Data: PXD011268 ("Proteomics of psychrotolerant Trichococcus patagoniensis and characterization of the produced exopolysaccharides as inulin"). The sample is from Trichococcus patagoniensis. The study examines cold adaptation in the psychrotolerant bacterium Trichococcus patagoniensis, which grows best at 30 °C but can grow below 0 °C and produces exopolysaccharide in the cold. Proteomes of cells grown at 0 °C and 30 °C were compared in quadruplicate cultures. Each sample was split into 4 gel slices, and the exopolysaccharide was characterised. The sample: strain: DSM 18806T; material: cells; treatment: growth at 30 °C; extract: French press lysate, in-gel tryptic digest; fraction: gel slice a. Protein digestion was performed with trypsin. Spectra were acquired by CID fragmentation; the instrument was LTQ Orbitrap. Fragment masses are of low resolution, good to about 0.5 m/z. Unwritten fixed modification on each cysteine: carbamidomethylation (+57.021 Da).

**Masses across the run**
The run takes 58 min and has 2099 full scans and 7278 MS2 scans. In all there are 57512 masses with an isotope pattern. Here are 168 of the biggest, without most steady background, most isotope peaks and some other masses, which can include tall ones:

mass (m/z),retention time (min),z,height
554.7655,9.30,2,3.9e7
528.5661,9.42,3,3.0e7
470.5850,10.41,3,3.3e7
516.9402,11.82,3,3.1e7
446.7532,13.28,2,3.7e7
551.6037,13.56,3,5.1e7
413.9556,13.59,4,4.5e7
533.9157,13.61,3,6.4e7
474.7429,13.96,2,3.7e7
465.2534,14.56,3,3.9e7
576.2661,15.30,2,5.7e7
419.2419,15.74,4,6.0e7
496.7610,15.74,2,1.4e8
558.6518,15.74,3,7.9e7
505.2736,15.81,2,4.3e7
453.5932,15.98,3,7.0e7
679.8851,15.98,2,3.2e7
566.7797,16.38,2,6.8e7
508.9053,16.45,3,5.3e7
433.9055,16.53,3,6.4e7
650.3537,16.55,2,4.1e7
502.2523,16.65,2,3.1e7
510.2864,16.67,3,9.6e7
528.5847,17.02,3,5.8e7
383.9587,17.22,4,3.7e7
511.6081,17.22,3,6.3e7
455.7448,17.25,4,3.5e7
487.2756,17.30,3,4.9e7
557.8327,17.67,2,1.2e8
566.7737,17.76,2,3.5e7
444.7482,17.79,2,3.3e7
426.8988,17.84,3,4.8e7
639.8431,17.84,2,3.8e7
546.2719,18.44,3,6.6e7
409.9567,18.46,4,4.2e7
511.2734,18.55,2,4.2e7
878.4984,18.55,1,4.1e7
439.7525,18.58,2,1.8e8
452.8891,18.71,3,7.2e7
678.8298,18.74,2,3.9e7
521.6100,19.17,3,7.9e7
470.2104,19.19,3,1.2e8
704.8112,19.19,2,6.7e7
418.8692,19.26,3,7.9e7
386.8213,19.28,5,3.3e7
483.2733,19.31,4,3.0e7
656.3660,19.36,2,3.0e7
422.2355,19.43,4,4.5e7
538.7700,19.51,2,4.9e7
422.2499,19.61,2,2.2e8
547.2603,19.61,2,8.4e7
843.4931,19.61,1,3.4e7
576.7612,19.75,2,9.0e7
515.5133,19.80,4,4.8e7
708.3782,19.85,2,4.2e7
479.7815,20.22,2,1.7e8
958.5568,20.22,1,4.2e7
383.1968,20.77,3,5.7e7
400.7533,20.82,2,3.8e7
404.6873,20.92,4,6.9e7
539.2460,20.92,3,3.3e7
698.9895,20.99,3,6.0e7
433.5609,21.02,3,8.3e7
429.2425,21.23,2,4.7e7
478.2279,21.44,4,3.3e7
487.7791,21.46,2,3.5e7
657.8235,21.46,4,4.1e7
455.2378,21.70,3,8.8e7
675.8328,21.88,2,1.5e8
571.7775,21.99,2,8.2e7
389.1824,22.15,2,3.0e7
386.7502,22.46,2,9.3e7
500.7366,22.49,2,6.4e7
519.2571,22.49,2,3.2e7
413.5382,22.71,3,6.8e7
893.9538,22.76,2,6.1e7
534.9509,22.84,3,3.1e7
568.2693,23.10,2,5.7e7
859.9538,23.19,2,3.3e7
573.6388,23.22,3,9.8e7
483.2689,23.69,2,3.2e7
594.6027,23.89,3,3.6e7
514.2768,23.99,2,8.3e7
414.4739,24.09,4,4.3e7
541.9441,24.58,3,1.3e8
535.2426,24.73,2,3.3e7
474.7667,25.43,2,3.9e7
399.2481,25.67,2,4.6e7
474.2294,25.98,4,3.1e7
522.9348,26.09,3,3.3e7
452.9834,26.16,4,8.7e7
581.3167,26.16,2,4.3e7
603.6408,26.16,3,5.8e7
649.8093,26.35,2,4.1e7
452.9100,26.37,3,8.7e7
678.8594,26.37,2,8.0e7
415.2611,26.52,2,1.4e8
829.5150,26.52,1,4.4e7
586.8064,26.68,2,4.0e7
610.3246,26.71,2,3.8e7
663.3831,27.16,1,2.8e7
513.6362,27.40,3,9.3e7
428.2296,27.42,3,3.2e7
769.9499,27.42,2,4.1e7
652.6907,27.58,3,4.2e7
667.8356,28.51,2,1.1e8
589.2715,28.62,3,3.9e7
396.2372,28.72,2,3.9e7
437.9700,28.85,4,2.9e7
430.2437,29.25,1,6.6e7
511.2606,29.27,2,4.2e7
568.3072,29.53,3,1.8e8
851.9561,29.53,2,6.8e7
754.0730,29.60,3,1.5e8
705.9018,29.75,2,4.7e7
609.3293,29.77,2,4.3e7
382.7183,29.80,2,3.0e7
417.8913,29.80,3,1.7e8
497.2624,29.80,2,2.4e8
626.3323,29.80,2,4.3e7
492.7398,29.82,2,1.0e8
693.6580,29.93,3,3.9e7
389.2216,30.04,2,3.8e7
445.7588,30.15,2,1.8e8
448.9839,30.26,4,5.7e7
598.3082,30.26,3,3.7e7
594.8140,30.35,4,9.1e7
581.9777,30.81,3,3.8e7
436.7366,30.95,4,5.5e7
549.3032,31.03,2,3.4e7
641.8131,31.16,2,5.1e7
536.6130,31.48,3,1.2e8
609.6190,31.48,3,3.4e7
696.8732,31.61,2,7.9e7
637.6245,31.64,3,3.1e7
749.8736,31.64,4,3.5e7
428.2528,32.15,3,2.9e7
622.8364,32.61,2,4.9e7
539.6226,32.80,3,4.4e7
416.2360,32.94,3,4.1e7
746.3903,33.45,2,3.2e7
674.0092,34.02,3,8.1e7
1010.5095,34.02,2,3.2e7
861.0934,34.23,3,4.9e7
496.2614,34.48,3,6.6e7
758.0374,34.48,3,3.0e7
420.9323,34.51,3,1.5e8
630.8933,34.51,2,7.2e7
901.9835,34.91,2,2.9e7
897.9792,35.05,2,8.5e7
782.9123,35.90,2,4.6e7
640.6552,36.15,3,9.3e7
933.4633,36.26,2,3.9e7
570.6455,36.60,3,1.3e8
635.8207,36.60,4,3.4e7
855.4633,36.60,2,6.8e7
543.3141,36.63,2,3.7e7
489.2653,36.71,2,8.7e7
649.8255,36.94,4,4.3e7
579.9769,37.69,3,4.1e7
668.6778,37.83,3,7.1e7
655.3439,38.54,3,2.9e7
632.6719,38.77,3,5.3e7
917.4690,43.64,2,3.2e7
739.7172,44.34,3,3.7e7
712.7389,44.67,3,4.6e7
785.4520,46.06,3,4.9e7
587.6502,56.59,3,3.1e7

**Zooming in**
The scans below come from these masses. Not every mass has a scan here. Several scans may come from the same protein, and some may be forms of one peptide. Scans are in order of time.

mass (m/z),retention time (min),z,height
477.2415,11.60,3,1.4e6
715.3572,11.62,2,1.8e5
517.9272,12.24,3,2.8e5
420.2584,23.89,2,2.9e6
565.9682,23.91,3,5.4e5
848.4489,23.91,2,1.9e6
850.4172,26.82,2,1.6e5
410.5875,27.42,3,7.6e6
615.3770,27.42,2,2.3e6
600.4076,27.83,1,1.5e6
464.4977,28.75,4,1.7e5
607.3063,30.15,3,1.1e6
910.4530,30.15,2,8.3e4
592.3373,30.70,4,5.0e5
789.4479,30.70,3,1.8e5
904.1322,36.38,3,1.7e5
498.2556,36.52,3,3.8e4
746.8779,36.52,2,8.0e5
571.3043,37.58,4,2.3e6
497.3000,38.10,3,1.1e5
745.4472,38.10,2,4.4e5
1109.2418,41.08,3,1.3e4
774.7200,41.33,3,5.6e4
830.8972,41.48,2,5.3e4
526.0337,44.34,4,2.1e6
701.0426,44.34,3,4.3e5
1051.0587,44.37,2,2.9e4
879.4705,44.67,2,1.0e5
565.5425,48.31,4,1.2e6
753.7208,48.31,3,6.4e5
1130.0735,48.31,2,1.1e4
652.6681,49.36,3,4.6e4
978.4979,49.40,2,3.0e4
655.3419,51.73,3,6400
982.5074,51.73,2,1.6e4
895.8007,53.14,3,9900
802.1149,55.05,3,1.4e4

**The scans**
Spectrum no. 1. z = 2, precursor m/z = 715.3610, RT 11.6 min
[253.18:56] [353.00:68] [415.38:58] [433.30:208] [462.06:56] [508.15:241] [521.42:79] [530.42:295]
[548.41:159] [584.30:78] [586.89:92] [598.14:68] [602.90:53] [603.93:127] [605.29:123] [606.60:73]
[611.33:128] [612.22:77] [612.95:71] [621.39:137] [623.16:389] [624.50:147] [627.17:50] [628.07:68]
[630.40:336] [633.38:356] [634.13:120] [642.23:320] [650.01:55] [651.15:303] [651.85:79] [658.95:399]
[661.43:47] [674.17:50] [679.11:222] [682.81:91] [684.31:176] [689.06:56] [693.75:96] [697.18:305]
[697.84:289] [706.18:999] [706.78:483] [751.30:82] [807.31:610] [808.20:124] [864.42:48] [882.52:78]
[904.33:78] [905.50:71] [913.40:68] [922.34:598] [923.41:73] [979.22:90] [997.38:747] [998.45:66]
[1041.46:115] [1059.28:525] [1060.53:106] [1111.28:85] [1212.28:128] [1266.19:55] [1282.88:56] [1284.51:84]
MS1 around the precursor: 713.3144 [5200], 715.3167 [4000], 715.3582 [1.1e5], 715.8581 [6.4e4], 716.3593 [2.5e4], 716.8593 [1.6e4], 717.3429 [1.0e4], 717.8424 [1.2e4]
Marked peaks:
353.00,b4-H2O
433.30,y4
508.15,b5
530.42,y9 2+
548.41,y5
586.89,y10 2+
605.29,b6-H2O
621.39,y11-H2O 2+
623.16,b6
630.40,y11 2+
642.23,b12 2+
658.95,y12 2+
679.11,y6
706.18,p-H2O 2+
751.30,b7
807.31,y7
808.20,y7 M+1
864.42,b8-H2O
882.52,b8
904.33,y8-H2O
922.34,y8
923.41,y8 M+1
979.22,b9-H2O
997.38,b9
998.45,b9 M+1
1041.46,y9-H2O
1059.28,y9
1111.28,b10
1212.28,b11
Proposed sequence: IGSIHDKMDNTAK - 99%

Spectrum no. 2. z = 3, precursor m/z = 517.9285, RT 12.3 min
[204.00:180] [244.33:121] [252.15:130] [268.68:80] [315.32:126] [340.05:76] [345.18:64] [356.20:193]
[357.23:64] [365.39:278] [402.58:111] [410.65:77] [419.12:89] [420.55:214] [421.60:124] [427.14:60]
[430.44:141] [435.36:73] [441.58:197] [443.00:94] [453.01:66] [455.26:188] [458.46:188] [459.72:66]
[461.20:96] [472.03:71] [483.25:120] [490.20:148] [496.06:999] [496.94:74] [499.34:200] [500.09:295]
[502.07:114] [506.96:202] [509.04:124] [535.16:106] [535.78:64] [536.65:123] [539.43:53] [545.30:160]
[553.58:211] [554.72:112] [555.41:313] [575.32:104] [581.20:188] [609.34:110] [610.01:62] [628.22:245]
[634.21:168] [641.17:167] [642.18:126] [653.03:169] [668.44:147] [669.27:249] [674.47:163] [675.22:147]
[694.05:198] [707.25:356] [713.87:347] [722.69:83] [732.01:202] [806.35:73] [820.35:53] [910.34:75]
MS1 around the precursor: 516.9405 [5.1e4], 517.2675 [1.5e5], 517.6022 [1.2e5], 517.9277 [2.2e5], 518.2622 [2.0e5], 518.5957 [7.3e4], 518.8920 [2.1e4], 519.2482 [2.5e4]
Marked peaks: no assignments
Proposed sequence: unidentified

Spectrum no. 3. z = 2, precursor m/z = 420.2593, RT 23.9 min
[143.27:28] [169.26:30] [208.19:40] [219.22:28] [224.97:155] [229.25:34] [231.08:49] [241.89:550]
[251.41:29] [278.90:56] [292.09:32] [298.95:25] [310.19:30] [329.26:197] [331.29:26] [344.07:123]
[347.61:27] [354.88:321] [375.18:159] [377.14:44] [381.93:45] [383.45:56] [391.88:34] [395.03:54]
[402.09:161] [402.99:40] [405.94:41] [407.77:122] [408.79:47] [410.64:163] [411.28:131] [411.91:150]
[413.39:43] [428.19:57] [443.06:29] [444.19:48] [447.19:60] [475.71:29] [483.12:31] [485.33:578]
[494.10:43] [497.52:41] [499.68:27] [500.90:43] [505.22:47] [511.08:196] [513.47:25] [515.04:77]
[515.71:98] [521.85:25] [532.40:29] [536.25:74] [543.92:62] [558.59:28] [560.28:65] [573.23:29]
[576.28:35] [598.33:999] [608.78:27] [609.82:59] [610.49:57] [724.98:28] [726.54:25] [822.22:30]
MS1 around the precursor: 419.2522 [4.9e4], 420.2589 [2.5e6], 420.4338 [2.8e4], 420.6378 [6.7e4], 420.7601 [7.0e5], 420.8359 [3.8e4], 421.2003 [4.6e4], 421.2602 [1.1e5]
Marked peaks:
224.97,b2-NH3
241.89,b2
329.26,y3
354.88,b3
395.03,b4-NH3
411.28,p-H2O 2+
428.19,y4
485.33,y5
494.10,b5-NH3
511.08,b5
598.33,y6
Proposed sequence: LQIGVPGR - 99%

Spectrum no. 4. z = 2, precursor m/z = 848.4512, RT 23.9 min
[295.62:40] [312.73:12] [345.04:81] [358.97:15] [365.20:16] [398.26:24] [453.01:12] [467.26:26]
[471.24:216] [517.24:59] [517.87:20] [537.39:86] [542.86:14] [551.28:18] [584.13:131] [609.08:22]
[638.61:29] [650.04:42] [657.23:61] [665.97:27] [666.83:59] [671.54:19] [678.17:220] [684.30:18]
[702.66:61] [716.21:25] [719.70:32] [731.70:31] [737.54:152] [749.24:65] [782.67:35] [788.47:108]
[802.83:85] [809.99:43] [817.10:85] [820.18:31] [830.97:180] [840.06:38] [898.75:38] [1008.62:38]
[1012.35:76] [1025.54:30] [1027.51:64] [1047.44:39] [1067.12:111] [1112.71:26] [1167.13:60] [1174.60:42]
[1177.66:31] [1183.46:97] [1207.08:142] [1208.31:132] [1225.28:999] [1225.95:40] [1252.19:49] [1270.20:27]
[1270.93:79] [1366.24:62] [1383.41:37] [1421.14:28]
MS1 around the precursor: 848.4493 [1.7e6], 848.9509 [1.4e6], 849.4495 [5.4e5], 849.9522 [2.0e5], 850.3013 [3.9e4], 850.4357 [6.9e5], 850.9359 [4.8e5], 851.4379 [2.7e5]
Marked peaks:
398.26,a4
471.24,y4
584.13,y5
684.30,b7
749.24,y14 2+
1012.35,y9
1025.54,b10
1183.46,y11
1225.28,b12
Proposed sequence: VVNISGNPDESIPVQK - 99%

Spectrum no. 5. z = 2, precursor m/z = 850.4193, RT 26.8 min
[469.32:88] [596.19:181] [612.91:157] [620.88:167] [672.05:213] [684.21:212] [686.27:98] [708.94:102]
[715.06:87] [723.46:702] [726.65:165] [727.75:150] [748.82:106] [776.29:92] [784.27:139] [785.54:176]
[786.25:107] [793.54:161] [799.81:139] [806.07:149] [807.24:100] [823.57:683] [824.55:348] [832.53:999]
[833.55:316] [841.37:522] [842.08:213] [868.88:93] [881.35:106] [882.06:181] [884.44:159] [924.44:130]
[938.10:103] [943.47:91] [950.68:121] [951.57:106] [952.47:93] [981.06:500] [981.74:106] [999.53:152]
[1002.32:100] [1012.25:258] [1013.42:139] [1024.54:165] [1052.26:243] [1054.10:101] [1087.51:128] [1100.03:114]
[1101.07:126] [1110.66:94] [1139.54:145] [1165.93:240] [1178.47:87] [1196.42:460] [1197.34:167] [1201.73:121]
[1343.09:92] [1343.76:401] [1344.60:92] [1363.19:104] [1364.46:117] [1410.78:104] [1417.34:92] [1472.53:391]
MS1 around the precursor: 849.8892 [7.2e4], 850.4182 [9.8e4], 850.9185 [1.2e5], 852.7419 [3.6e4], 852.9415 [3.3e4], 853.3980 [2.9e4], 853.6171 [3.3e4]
Marked peaks:
596.19,y5
776.29,b8
786.25,y15 2+
823.57,y7
824.55,y7 M+1
841.37,p-H2O 2+
924.44,y8
981.06,y9
1052.26,y10
1139.54,y11
1178.47,y12-H2O
1196.42,y12
1197.34,y12 M+1
1343.76,y13
1344.60,y13 M+1
1364.46,b13-NH3
1472.53,y14
Proposed sequence: QVEFGSAGTNLNYATK - 99%

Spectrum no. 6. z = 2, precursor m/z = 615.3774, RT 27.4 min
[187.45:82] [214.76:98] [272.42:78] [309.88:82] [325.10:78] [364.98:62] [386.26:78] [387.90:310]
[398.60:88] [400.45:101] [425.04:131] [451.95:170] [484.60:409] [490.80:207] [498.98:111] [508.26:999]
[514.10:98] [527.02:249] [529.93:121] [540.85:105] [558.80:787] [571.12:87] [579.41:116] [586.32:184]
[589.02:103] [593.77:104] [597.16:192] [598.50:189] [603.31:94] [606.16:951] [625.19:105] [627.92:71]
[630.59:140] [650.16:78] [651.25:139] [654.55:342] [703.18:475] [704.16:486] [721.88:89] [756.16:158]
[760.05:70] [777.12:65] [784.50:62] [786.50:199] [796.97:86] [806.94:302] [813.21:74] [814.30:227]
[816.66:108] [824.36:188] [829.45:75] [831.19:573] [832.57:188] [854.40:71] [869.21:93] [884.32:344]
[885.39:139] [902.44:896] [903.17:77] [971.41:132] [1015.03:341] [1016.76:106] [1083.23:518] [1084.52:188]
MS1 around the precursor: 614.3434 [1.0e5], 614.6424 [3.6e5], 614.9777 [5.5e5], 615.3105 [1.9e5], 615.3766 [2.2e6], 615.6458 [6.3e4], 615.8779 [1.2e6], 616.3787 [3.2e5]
Marked peaks:
214.76,b2
309.88,b3-H2O
387.90,y3
508.26,y9 2+
527.02,b5
558.80,y10 2+
597.16,b6-NH3
606.16,p-H2O 2+
703.18,y6
813.21,y7-H2O
814.30,y7-NH3 or a8
831.19,y7
902.44,y8
1083.23,b10
Proposed sequence: ITIAQSVEKLK - 95%

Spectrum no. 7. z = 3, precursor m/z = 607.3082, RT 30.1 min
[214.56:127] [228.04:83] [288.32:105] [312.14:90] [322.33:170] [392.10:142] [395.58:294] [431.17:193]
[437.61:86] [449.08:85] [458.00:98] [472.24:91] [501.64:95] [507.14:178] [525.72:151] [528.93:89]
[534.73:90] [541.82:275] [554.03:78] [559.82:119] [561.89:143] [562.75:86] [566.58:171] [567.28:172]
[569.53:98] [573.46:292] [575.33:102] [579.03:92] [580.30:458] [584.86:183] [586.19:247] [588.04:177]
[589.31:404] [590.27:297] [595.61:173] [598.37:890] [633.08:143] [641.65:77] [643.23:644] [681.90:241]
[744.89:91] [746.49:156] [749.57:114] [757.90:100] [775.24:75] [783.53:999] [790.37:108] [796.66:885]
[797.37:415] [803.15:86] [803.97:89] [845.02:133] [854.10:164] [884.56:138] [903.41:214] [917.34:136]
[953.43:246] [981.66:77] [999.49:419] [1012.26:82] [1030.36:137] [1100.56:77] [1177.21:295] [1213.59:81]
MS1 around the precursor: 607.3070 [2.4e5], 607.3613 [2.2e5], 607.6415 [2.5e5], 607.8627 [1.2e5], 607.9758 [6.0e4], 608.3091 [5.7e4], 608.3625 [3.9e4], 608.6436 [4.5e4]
Marked peaks:
228.04,b2
288.32,y2
312.14,b3-NH3
322.33,y5 2+
395.58,b7 2+ or y6 2+
458.00,b4
559.82,y9 2+
580.30,b10-H2O 2+
589.31,b10 2+
643.23,y5
681.90,y11 2+
746.49,y12 2+
757.90,b13-H2O 2+
790.37,y6
796.66,y13 2+
854.10,y14 2+
903.41,y7
917.34,b8
1030.36,b9
1100.56,y9-H2O
Proposed sequence: INTEDESKIFPEEIR - 99%

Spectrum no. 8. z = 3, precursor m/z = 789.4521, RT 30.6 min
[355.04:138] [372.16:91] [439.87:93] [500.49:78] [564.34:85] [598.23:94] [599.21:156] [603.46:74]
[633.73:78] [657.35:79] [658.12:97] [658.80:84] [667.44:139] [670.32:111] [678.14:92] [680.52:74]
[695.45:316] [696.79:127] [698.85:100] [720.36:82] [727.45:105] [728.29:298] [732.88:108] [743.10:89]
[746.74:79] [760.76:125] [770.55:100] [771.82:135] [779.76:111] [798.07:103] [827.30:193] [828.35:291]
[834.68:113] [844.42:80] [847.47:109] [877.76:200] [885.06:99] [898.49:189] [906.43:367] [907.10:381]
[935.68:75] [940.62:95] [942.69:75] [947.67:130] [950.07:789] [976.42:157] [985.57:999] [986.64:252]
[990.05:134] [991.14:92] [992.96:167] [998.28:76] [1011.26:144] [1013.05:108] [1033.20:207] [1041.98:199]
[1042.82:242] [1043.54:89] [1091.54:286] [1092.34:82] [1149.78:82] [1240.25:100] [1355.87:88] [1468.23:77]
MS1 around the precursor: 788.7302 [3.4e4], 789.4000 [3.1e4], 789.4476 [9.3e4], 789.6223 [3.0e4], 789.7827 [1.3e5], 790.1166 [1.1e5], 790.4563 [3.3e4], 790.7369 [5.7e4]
Marked peaks:
355.04,y4-NH3
372.16,y4
599.21,y6 or y12 2+
633.73,y19 3+
657.35,y20 3+
678.14,b14 2+
695.45,y21 3+
727.45,y14 2+
770.55,b16 2+
827.30,y8
828.35,y16 2+
834.68,b17 2+
877.76,y17 2+
898.49,y9
906.43,y18 2+
950.07,y19 2+
985.57,y20 2+
998.28,b20 2+
1011.26,y10
1041.98,y21 2+
1091.54,y22 2+
Proposed sequence: LAVIASGVSDKQADLAEVVKGPAK - 99%

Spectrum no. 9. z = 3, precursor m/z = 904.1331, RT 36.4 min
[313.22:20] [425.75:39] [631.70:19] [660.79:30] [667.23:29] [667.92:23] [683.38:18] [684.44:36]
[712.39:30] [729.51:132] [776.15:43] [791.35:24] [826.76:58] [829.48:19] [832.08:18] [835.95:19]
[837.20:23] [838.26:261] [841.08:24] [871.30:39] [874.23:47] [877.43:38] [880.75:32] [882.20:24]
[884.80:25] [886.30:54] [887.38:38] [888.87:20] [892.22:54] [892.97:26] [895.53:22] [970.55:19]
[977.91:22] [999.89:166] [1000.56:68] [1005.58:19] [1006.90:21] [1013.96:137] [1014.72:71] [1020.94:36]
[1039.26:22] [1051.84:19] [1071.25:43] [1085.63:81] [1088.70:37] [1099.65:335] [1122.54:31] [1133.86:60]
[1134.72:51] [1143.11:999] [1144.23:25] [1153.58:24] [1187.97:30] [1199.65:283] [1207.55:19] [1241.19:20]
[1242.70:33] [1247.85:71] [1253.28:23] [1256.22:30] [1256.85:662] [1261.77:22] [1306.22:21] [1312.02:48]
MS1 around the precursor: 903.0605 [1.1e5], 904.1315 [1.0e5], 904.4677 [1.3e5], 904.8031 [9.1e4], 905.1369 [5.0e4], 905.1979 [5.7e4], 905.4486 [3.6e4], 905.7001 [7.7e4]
Marked peaks:
313.22,b3
684.44,b7
729.51,y13 2+
838.26,y23 3+
1013.96,y18 2+
1071.25,y19 2+
1088.70,b20 2+
1099.65,y20 2+
1122.54,b11-H2O
1143.11,y21 2+
1199.65,y22 2+
1256.85,y23 2+
1261.77,y11
1306.22,y24 2+
Proposed sequence: VVNISGNPDES(+27.99)IPVQKDLLETASEK - 45%; alternatively VVNIS(+27.99)GNPDESIPVQKDLLETASEK - 20%; alternatively another sequence or form - 35%
Same sequence; the site is what is uncertain.

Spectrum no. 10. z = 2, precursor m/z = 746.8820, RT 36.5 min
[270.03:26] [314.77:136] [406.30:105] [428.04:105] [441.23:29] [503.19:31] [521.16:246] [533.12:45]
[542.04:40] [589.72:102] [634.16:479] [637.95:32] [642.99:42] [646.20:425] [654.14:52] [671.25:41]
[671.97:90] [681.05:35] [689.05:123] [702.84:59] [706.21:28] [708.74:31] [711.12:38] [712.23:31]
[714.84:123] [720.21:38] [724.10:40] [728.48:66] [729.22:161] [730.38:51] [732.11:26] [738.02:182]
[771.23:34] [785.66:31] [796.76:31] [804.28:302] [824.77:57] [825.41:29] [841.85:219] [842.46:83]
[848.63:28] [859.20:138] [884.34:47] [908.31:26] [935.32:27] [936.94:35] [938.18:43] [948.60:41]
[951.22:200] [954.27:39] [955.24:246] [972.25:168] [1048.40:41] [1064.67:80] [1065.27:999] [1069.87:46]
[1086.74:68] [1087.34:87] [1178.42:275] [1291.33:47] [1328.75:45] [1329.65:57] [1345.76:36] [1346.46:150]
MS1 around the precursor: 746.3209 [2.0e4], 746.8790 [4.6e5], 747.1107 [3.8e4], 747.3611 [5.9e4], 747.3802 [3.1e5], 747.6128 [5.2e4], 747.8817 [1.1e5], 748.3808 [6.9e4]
Marked peaks:
428.04,b4
521.16,y4
533.12,y9 2+
542.04,b5
589.72,y10 2+
634.16,y5
646.20,y11 2+
671.25,b6-H2O
689.05,b6
729.22,y6-H2O or b7-NH3
738.02,p-H2O 2+
804.28,y7
859.20,b8
951.22,y8
954.27,b9-H2O
955.24,b9-NH3
972.25,b9
1065.27,y9
1087.34,b10
1178.42,y10
1346.46,b12
Proposed sequence: SNLLNM(+15.99)GILDCVK - 99%

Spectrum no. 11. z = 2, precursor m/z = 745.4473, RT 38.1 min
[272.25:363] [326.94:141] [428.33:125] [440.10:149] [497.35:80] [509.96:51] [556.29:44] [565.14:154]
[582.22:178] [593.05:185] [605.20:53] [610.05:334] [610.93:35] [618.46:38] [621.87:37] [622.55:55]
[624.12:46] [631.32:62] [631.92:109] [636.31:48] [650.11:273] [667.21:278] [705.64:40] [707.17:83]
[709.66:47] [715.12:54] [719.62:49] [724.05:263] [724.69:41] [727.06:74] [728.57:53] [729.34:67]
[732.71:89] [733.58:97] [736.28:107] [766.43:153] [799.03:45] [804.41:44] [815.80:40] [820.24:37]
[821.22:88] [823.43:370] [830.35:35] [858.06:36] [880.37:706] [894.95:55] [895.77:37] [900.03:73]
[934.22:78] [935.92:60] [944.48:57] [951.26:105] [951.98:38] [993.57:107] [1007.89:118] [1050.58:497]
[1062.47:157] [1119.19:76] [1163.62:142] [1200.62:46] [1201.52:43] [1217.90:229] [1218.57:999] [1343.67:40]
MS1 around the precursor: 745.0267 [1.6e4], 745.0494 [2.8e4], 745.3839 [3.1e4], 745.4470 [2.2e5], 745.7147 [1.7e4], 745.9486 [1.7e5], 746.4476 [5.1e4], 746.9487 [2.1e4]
Marked peaks:
272.25,y2
326.94,b3
428.33,y4
440.10,b4
497.35,b5 or y10 2+
556.29,y5
582.22,a6 or y12 2+
593.05,b6-NH3
610.05,b6
610.93,b6 M+1
631.92,y13 2+
667.21,b7
707.17,b8-NH3
736.28,p-H2O 2+
766.43,y7
804.41,b9-NH3
821.22,b9
823.43,y8
880.37,y9
993.57,y10
1050.58,y11
1062.47,b11
1163.62,y12
1200.62,b13-H2O
1218.57,b13
Proposed sequence: NIVIGLGGPIQGVPR - 99%

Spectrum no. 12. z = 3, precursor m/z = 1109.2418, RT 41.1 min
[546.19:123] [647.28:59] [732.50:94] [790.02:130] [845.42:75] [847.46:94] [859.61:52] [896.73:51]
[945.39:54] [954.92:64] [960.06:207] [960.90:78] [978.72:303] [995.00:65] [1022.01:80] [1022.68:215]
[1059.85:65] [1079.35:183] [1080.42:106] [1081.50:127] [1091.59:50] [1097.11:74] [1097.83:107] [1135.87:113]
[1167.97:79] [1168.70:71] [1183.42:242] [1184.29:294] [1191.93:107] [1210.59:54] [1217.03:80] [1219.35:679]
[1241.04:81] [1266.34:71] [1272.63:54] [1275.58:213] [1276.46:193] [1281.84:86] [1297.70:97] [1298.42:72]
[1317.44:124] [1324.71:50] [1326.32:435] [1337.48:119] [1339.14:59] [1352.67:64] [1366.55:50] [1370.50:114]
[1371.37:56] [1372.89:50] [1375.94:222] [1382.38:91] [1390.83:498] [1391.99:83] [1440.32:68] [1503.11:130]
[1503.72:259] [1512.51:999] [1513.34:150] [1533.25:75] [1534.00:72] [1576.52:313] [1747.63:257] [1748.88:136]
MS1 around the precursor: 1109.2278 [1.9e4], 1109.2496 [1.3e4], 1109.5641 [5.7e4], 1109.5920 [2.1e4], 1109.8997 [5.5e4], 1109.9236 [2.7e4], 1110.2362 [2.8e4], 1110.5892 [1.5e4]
Marked peaks:
546.19,y4
790.02,y14 2+
845.42,y7
847.46,y15 2+
896.73,y16 2+
978.72,y17 2+
995.00,b18 2+
1022.68,y28 3+
1079.35,y19 2+ or b10-H2O
1081.50,y9
1168.70,b11
1183.42,y21 2+
1191.93,b22 2+
1219.35,y22 2+
1241.04,b23 2+
1275.58,y23 2+
1297.70,b24 2+
1326.32,y24 2+
1337.48,y12
1366.55,y25-H2O 2+
1370.50,b13
1371.37,b13 M+1
1375.94,y25 2+
1390.83,b26 2+
1440.32,y26 2+
1503.11,b28-H2O 2+
1512.51,b28 2+
1533.25,y28 2+
1576.52,b29 2+
1747.63,b16
Proposed sequence: FLGEEVTLAHASDYVDKLAGQHVIADQDKR - 99%

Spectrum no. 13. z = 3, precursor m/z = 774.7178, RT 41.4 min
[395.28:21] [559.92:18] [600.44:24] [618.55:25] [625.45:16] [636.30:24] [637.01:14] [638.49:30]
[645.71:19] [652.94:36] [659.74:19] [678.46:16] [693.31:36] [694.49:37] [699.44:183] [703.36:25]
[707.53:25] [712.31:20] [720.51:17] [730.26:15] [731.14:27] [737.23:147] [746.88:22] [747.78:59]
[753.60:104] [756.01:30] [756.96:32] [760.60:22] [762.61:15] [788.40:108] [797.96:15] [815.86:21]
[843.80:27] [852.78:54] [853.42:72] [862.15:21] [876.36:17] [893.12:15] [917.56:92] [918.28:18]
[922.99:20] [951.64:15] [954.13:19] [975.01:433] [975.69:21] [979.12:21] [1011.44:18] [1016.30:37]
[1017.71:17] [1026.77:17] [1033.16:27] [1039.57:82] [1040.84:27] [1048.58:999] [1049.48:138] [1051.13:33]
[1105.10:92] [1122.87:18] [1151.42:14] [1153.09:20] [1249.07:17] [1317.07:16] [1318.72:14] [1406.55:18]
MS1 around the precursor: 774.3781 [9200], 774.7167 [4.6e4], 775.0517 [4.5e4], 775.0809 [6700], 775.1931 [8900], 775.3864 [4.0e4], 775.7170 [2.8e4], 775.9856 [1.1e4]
Marked peaks:
652.94,y10 2+
694.49,y11-H2O 2+
699.44,y17 3+
703.36,y11 2+
737.23,y18 3+
788.40,y13 2+
975.01,y16 2+
1039.57,y17-H2O 2+
1048.58,y17 2+
1105.10,y18 2+
Proposed sequence: ILM(+15.99)DEEGLTWDQAWEITKK - 90%

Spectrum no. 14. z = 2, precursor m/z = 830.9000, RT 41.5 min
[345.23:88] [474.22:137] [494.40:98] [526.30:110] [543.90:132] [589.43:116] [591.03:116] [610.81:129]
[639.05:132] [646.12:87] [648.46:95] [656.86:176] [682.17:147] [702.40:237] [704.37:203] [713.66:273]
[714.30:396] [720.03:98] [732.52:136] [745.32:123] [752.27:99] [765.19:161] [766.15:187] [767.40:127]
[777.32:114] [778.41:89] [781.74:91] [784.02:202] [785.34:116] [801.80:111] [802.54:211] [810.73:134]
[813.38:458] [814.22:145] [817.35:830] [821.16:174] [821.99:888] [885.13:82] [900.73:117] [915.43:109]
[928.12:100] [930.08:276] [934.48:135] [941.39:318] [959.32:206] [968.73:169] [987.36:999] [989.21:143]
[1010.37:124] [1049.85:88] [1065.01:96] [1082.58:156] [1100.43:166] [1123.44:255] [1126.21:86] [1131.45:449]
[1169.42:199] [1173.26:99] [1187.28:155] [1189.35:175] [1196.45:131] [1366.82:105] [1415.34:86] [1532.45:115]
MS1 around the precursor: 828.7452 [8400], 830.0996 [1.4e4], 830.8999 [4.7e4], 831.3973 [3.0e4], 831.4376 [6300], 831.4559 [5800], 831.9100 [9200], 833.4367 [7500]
Marked peaks:
345.23,y3
474.22,y4
494.40,y9 2+
543.90,b5-NH3
646.12,a6
702.40,y6
817.35,y7
821.99,p-H2O 2+
941.39,b9-H2O
959.32,b9
987.36,y9
1100.43,y10
1169.42,b11-H2O
1187.28,b11
1415.34,b13
1532.45,y14
Proposed sequence: QGMDELGLDLDEVAR - 99%

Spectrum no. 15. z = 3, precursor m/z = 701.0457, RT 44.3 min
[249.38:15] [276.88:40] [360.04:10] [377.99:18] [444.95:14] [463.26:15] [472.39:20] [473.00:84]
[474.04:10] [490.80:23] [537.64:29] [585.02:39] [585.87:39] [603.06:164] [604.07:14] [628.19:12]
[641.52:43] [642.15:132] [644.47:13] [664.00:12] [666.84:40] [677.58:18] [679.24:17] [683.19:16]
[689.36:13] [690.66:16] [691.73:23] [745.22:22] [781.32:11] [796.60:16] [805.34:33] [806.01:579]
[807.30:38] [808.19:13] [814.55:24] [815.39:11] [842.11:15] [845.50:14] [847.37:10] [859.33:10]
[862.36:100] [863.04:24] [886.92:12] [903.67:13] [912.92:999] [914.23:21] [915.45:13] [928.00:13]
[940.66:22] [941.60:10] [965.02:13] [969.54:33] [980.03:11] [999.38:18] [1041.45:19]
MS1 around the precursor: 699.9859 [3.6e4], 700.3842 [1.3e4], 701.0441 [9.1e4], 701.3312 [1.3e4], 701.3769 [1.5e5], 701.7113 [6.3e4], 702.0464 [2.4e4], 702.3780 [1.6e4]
Marked peaks:
276.88,b2
473.00,b4-H2O
474.04,b4-H2O M+1
537.64,y14 3+
603.06,y16-H2O 3+
642.15,b6-NH3
806.01,y14 2+
862.36,y15 2+
912.92,y16 2+
969.54,y17 2+
Proposed sequence: YLTLPADVLITSMKDHQR - 90%

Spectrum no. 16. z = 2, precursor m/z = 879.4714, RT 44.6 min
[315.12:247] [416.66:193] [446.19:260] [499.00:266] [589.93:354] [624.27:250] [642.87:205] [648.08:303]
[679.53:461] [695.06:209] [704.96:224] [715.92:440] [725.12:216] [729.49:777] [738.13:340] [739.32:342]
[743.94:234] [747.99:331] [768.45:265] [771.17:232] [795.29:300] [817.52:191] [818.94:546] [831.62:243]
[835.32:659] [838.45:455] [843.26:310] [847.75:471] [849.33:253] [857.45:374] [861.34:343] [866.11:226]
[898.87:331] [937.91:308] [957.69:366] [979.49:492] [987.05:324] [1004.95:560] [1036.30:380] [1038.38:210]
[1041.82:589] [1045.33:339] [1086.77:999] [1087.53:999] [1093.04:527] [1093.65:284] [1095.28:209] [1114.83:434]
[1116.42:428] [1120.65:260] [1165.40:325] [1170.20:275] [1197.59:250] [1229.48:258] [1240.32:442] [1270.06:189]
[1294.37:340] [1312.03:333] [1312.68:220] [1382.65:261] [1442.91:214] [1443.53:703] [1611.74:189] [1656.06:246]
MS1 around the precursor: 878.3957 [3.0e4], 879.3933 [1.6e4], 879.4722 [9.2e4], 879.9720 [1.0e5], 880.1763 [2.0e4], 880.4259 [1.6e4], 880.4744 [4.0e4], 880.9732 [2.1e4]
Marked peaks:
315.12,y3
446.19,y4
624.27,b6-H2O
817.52,y7
1116.42,y10
1229.48,y11
1312.68,b12
1611.74,b15
Proposed sequence: SQTVLLEIGLEEMPAK - 99%

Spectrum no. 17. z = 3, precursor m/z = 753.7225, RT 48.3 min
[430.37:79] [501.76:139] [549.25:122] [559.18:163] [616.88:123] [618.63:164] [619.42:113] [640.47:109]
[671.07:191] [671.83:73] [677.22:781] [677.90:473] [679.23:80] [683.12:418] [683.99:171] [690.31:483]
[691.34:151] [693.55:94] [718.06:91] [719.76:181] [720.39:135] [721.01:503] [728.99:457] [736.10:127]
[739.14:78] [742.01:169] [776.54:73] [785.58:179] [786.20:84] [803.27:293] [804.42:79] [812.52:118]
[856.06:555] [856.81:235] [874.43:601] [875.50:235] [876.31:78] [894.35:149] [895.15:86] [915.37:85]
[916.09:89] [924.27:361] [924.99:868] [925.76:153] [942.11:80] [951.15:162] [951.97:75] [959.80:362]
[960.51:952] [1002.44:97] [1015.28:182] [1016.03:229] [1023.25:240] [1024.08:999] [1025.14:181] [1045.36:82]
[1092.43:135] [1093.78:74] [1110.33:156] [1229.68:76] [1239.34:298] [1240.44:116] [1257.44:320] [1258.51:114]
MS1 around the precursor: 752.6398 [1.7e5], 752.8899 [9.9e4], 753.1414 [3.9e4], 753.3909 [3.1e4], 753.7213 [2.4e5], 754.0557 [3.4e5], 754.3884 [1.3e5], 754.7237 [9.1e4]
Marked peaks:
430.37,y4
501.76,y9 2+
549.25,b5
559.18,y5
618.63,y11 2+
640.47,y17 3+
683.12,y12 2+ or y18 3+
690.31,y6
691.34,y6 M+1
693.55,b12 2+
719.76,b13-H2O 2+
721.01,y19 3+
728.99,b13 2+
776.54,b14-H2O 2+
785.58,b14 2+
786.20,y7-NH3
803.27,y7
804.42,y7 M+1
812.52,y14 2+
856.06,y15 2+
874.43,y8
875.50,y8 M+1
894.35,b8
895.15,b8 M+1
915.37,b16 2+ or y16-H2O 2+
924.27,y16 2+
951.15,b17 2+ or y17-H2O 2+
959.80,y17 2+
1002.44,y9
1023.25,b9
1024.08,y18 2+
1092.43,b10-H2O
1110.33,b10
1257.44,b11
1258.51,b11 M+1
Proposed sequence: VLQAHSEEESFKAIMEALAR - 99%

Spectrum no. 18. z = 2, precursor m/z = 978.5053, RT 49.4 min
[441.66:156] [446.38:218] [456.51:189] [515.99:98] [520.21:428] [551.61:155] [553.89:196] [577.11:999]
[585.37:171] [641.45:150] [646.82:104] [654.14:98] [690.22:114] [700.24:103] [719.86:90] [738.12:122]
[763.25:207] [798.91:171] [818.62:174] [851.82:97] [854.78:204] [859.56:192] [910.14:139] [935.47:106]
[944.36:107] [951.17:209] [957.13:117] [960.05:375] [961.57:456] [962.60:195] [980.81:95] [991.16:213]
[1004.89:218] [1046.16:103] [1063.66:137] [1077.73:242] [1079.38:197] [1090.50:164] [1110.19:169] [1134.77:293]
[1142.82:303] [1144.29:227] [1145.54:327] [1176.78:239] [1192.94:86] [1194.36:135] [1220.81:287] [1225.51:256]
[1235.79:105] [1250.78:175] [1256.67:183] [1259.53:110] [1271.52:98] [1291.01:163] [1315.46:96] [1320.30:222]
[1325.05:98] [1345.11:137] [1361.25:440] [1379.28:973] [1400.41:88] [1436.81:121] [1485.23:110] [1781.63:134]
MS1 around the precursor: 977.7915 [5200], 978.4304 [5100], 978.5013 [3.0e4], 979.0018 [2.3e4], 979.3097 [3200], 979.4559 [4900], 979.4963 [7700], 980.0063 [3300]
Marked peaks:
520.21,y4
577.11,y5
690.22,y6
719.86,y13 2+
1436.81,b14
1781.63,b17
Proposed sequence: YGLIAFASSLDQIGPM(+15.99)TR - 90%

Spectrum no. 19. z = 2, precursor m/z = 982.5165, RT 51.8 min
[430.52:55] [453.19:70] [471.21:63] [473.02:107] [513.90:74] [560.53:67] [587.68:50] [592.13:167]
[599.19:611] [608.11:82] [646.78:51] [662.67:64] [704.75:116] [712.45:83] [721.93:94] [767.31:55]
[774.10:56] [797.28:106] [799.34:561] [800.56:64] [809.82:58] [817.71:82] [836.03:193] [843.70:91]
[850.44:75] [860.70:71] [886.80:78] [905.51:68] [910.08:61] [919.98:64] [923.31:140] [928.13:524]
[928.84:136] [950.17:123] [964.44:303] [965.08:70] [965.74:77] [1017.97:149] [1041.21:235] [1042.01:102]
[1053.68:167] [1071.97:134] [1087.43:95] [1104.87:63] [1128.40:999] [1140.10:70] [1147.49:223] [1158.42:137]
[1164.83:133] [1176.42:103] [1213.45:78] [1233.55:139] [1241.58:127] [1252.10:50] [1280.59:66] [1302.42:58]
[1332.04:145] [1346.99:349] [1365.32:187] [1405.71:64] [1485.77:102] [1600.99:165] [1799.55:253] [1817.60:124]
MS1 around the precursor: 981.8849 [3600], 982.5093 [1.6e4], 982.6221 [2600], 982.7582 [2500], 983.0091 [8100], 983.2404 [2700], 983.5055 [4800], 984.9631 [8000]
Marked peaks:
599.19,y5
608.11,b5
712.45,y6
799.34,y7
836.03,b7
923.31,b8
928.13,y8
1041.21,y9
1042.01,y9 M+1
1128.40,y10
1147.49,b10-H2O
1241.58,y11
1365.32,b12
1485.77,y13
1799.55,b16-H2O
1817.60,b16
Proposed sequence: YLSDEDLSIESLPELLK - 99%

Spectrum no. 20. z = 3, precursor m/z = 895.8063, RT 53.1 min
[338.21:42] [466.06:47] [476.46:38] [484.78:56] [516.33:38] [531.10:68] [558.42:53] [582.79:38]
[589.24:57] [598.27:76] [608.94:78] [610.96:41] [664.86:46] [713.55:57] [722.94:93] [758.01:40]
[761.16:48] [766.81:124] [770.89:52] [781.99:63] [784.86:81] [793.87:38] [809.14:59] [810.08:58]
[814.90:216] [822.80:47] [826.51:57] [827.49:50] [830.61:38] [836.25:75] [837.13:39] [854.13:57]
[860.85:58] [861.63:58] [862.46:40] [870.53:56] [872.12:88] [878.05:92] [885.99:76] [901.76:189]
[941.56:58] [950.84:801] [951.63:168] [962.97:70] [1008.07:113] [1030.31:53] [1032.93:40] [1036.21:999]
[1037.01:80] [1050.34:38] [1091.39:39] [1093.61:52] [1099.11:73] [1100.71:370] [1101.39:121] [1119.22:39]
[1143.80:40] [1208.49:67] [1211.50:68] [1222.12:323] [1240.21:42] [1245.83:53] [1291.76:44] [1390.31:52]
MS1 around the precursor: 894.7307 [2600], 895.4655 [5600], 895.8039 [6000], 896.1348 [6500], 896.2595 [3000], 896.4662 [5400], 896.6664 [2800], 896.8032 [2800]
Marked peaks: no assignments
Proposed sequence: none found

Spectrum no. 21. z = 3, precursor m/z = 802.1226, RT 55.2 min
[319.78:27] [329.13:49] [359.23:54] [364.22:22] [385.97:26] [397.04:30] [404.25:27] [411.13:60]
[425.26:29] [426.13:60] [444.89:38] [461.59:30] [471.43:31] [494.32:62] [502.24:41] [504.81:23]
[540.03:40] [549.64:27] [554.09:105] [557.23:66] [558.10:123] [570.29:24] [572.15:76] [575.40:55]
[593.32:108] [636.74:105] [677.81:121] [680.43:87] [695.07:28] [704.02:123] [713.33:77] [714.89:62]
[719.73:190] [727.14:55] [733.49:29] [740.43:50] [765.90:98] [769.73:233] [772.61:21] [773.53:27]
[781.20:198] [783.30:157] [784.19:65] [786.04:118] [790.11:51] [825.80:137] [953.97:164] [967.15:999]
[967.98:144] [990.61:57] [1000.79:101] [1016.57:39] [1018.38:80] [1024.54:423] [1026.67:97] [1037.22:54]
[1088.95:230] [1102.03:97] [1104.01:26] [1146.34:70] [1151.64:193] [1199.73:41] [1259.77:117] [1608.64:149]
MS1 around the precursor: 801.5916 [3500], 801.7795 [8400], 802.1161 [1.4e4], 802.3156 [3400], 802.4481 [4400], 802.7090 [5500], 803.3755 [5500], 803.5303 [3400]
Marked peaks: no assignments
Proposed sequence: no confident match

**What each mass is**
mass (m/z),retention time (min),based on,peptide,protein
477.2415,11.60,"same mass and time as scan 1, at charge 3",IGSIHDKMDNTAK,glyS
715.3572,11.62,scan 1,IGSIHDKMDNTAK,glyS
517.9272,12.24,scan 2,not assigned,-
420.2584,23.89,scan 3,LQIGVPGR,mutS2
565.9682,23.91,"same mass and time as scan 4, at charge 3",VVNISGNPDESIPVQK,glyS
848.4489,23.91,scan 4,VVNISGNPDESIPVQK,glyS
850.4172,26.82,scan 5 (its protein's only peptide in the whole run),QVEFGSAGTNLNYATK,Penicillin-binding protein 2B (A0A2T5IR55) (rests on one peptide)
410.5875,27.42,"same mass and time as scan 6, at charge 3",ITIAQSVEKLK,glyS
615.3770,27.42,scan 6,ITIAQSVEKLK,glyS
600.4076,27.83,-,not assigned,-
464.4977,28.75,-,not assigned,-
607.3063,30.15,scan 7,INTEDESKIFPEEIR,fbp
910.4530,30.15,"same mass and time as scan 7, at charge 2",INTEDESKIFPEEIR,fbp
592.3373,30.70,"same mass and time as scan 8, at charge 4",LAVIASGVSDKQADLAEVVKGPAK,glyS
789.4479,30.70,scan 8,LAVIASGVSDKQADLAEVVKGPAK,glyS
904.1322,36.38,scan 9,VVNISGNPDES(+27.99)IPVQKDLLETASEK (only a guess),"glyS, if the peptide is right"
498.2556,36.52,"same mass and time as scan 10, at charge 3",SNLLNM(+15.99)GILDCVK,"Alpha-1,4 glucan phosphorylase (A0A2T5IN29)"
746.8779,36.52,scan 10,SNLLNM(+15.99)GILDCVK,"Alpha-1,4 glucan phosphorylase (A0A2T5IN29)"
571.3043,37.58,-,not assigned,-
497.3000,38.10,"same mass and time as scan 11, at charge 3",NIVIGLGGPIQGVPR,fhs
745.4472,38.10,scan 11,NIVIGLGGPIQGVPR,fhs
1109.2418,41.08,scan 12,FLGEEVTLAHASDYVDKLAGQHVIADQDKR,glyS
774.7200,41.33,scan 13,ILM(+15.99)DEEGLTWDQAWEITKK,"Alpha-1,4 glucan phosphorylase (A0A2T5IN29)"
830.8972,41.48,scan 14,QGMDELGLDLDEVAR,"Alpha-1,4 glucan phosphorylase (A0A2T5IN29)"
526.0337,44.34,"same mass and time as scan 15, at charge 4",YLTLPADVLITSMKDHQR,glyS
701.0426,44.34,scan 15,YLTLPADVLITSMKDHQR,glyS
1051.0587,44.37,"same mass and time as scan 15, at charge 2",YLTLPADVLITSMKDHQR,glyS
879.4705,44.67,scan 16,SQTVLLEIGLEEMPAK,glyS
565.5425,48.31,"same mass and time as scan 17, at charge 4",VLQAHSEEESFKAIMEALAR,glyS
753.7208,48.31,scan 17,VLQAHSEEESFKAIMEALAR,glyS
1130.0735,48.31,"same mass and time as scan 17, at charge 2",VLQAHSEEESFKAIMEALAR,glyS
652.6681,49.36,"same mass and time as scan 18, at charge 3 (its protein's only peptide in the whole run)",YGLIAFASSLDQIGPM(+15.99)TR,gatA (rests on one peptide)
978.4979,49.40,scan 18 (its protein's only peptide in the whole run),YGLIAFASSLDQIGPM(+15.99)TR,gatA (rests on one peptide)
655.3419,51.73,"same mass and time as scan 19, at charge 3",YLSDEDLSIESLPELLK,TerB-like protein (A0A2T5IDS1)
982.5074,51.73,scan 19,YLSDEDLSIESLPELLK,TerB-like protein (A0A2T5IDS1)
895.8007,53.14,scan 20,not assigned,-
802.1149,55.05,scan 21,not assigned,-

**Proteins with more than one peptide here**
- Scans 1, 4, 6, 8, 12, 15, 16 and 17: 8 peptides of Glycine--tRNA ligase beta subunit (glyS, A0A2T5IKB5). These scans cover residues 2-17, 53-76, 189-218, 265-282, 336-346, 354-366 and 568-603 of its 687 residues. Scan 9 may belong here too.
- Scans 10, 13 and 14: 3 peptides of Alpha-1,4 glucan phosphorylase (C8U37_105122, A0A2T5IN29). These scans cover residues 78-105 and 324-342 of its 799 residues.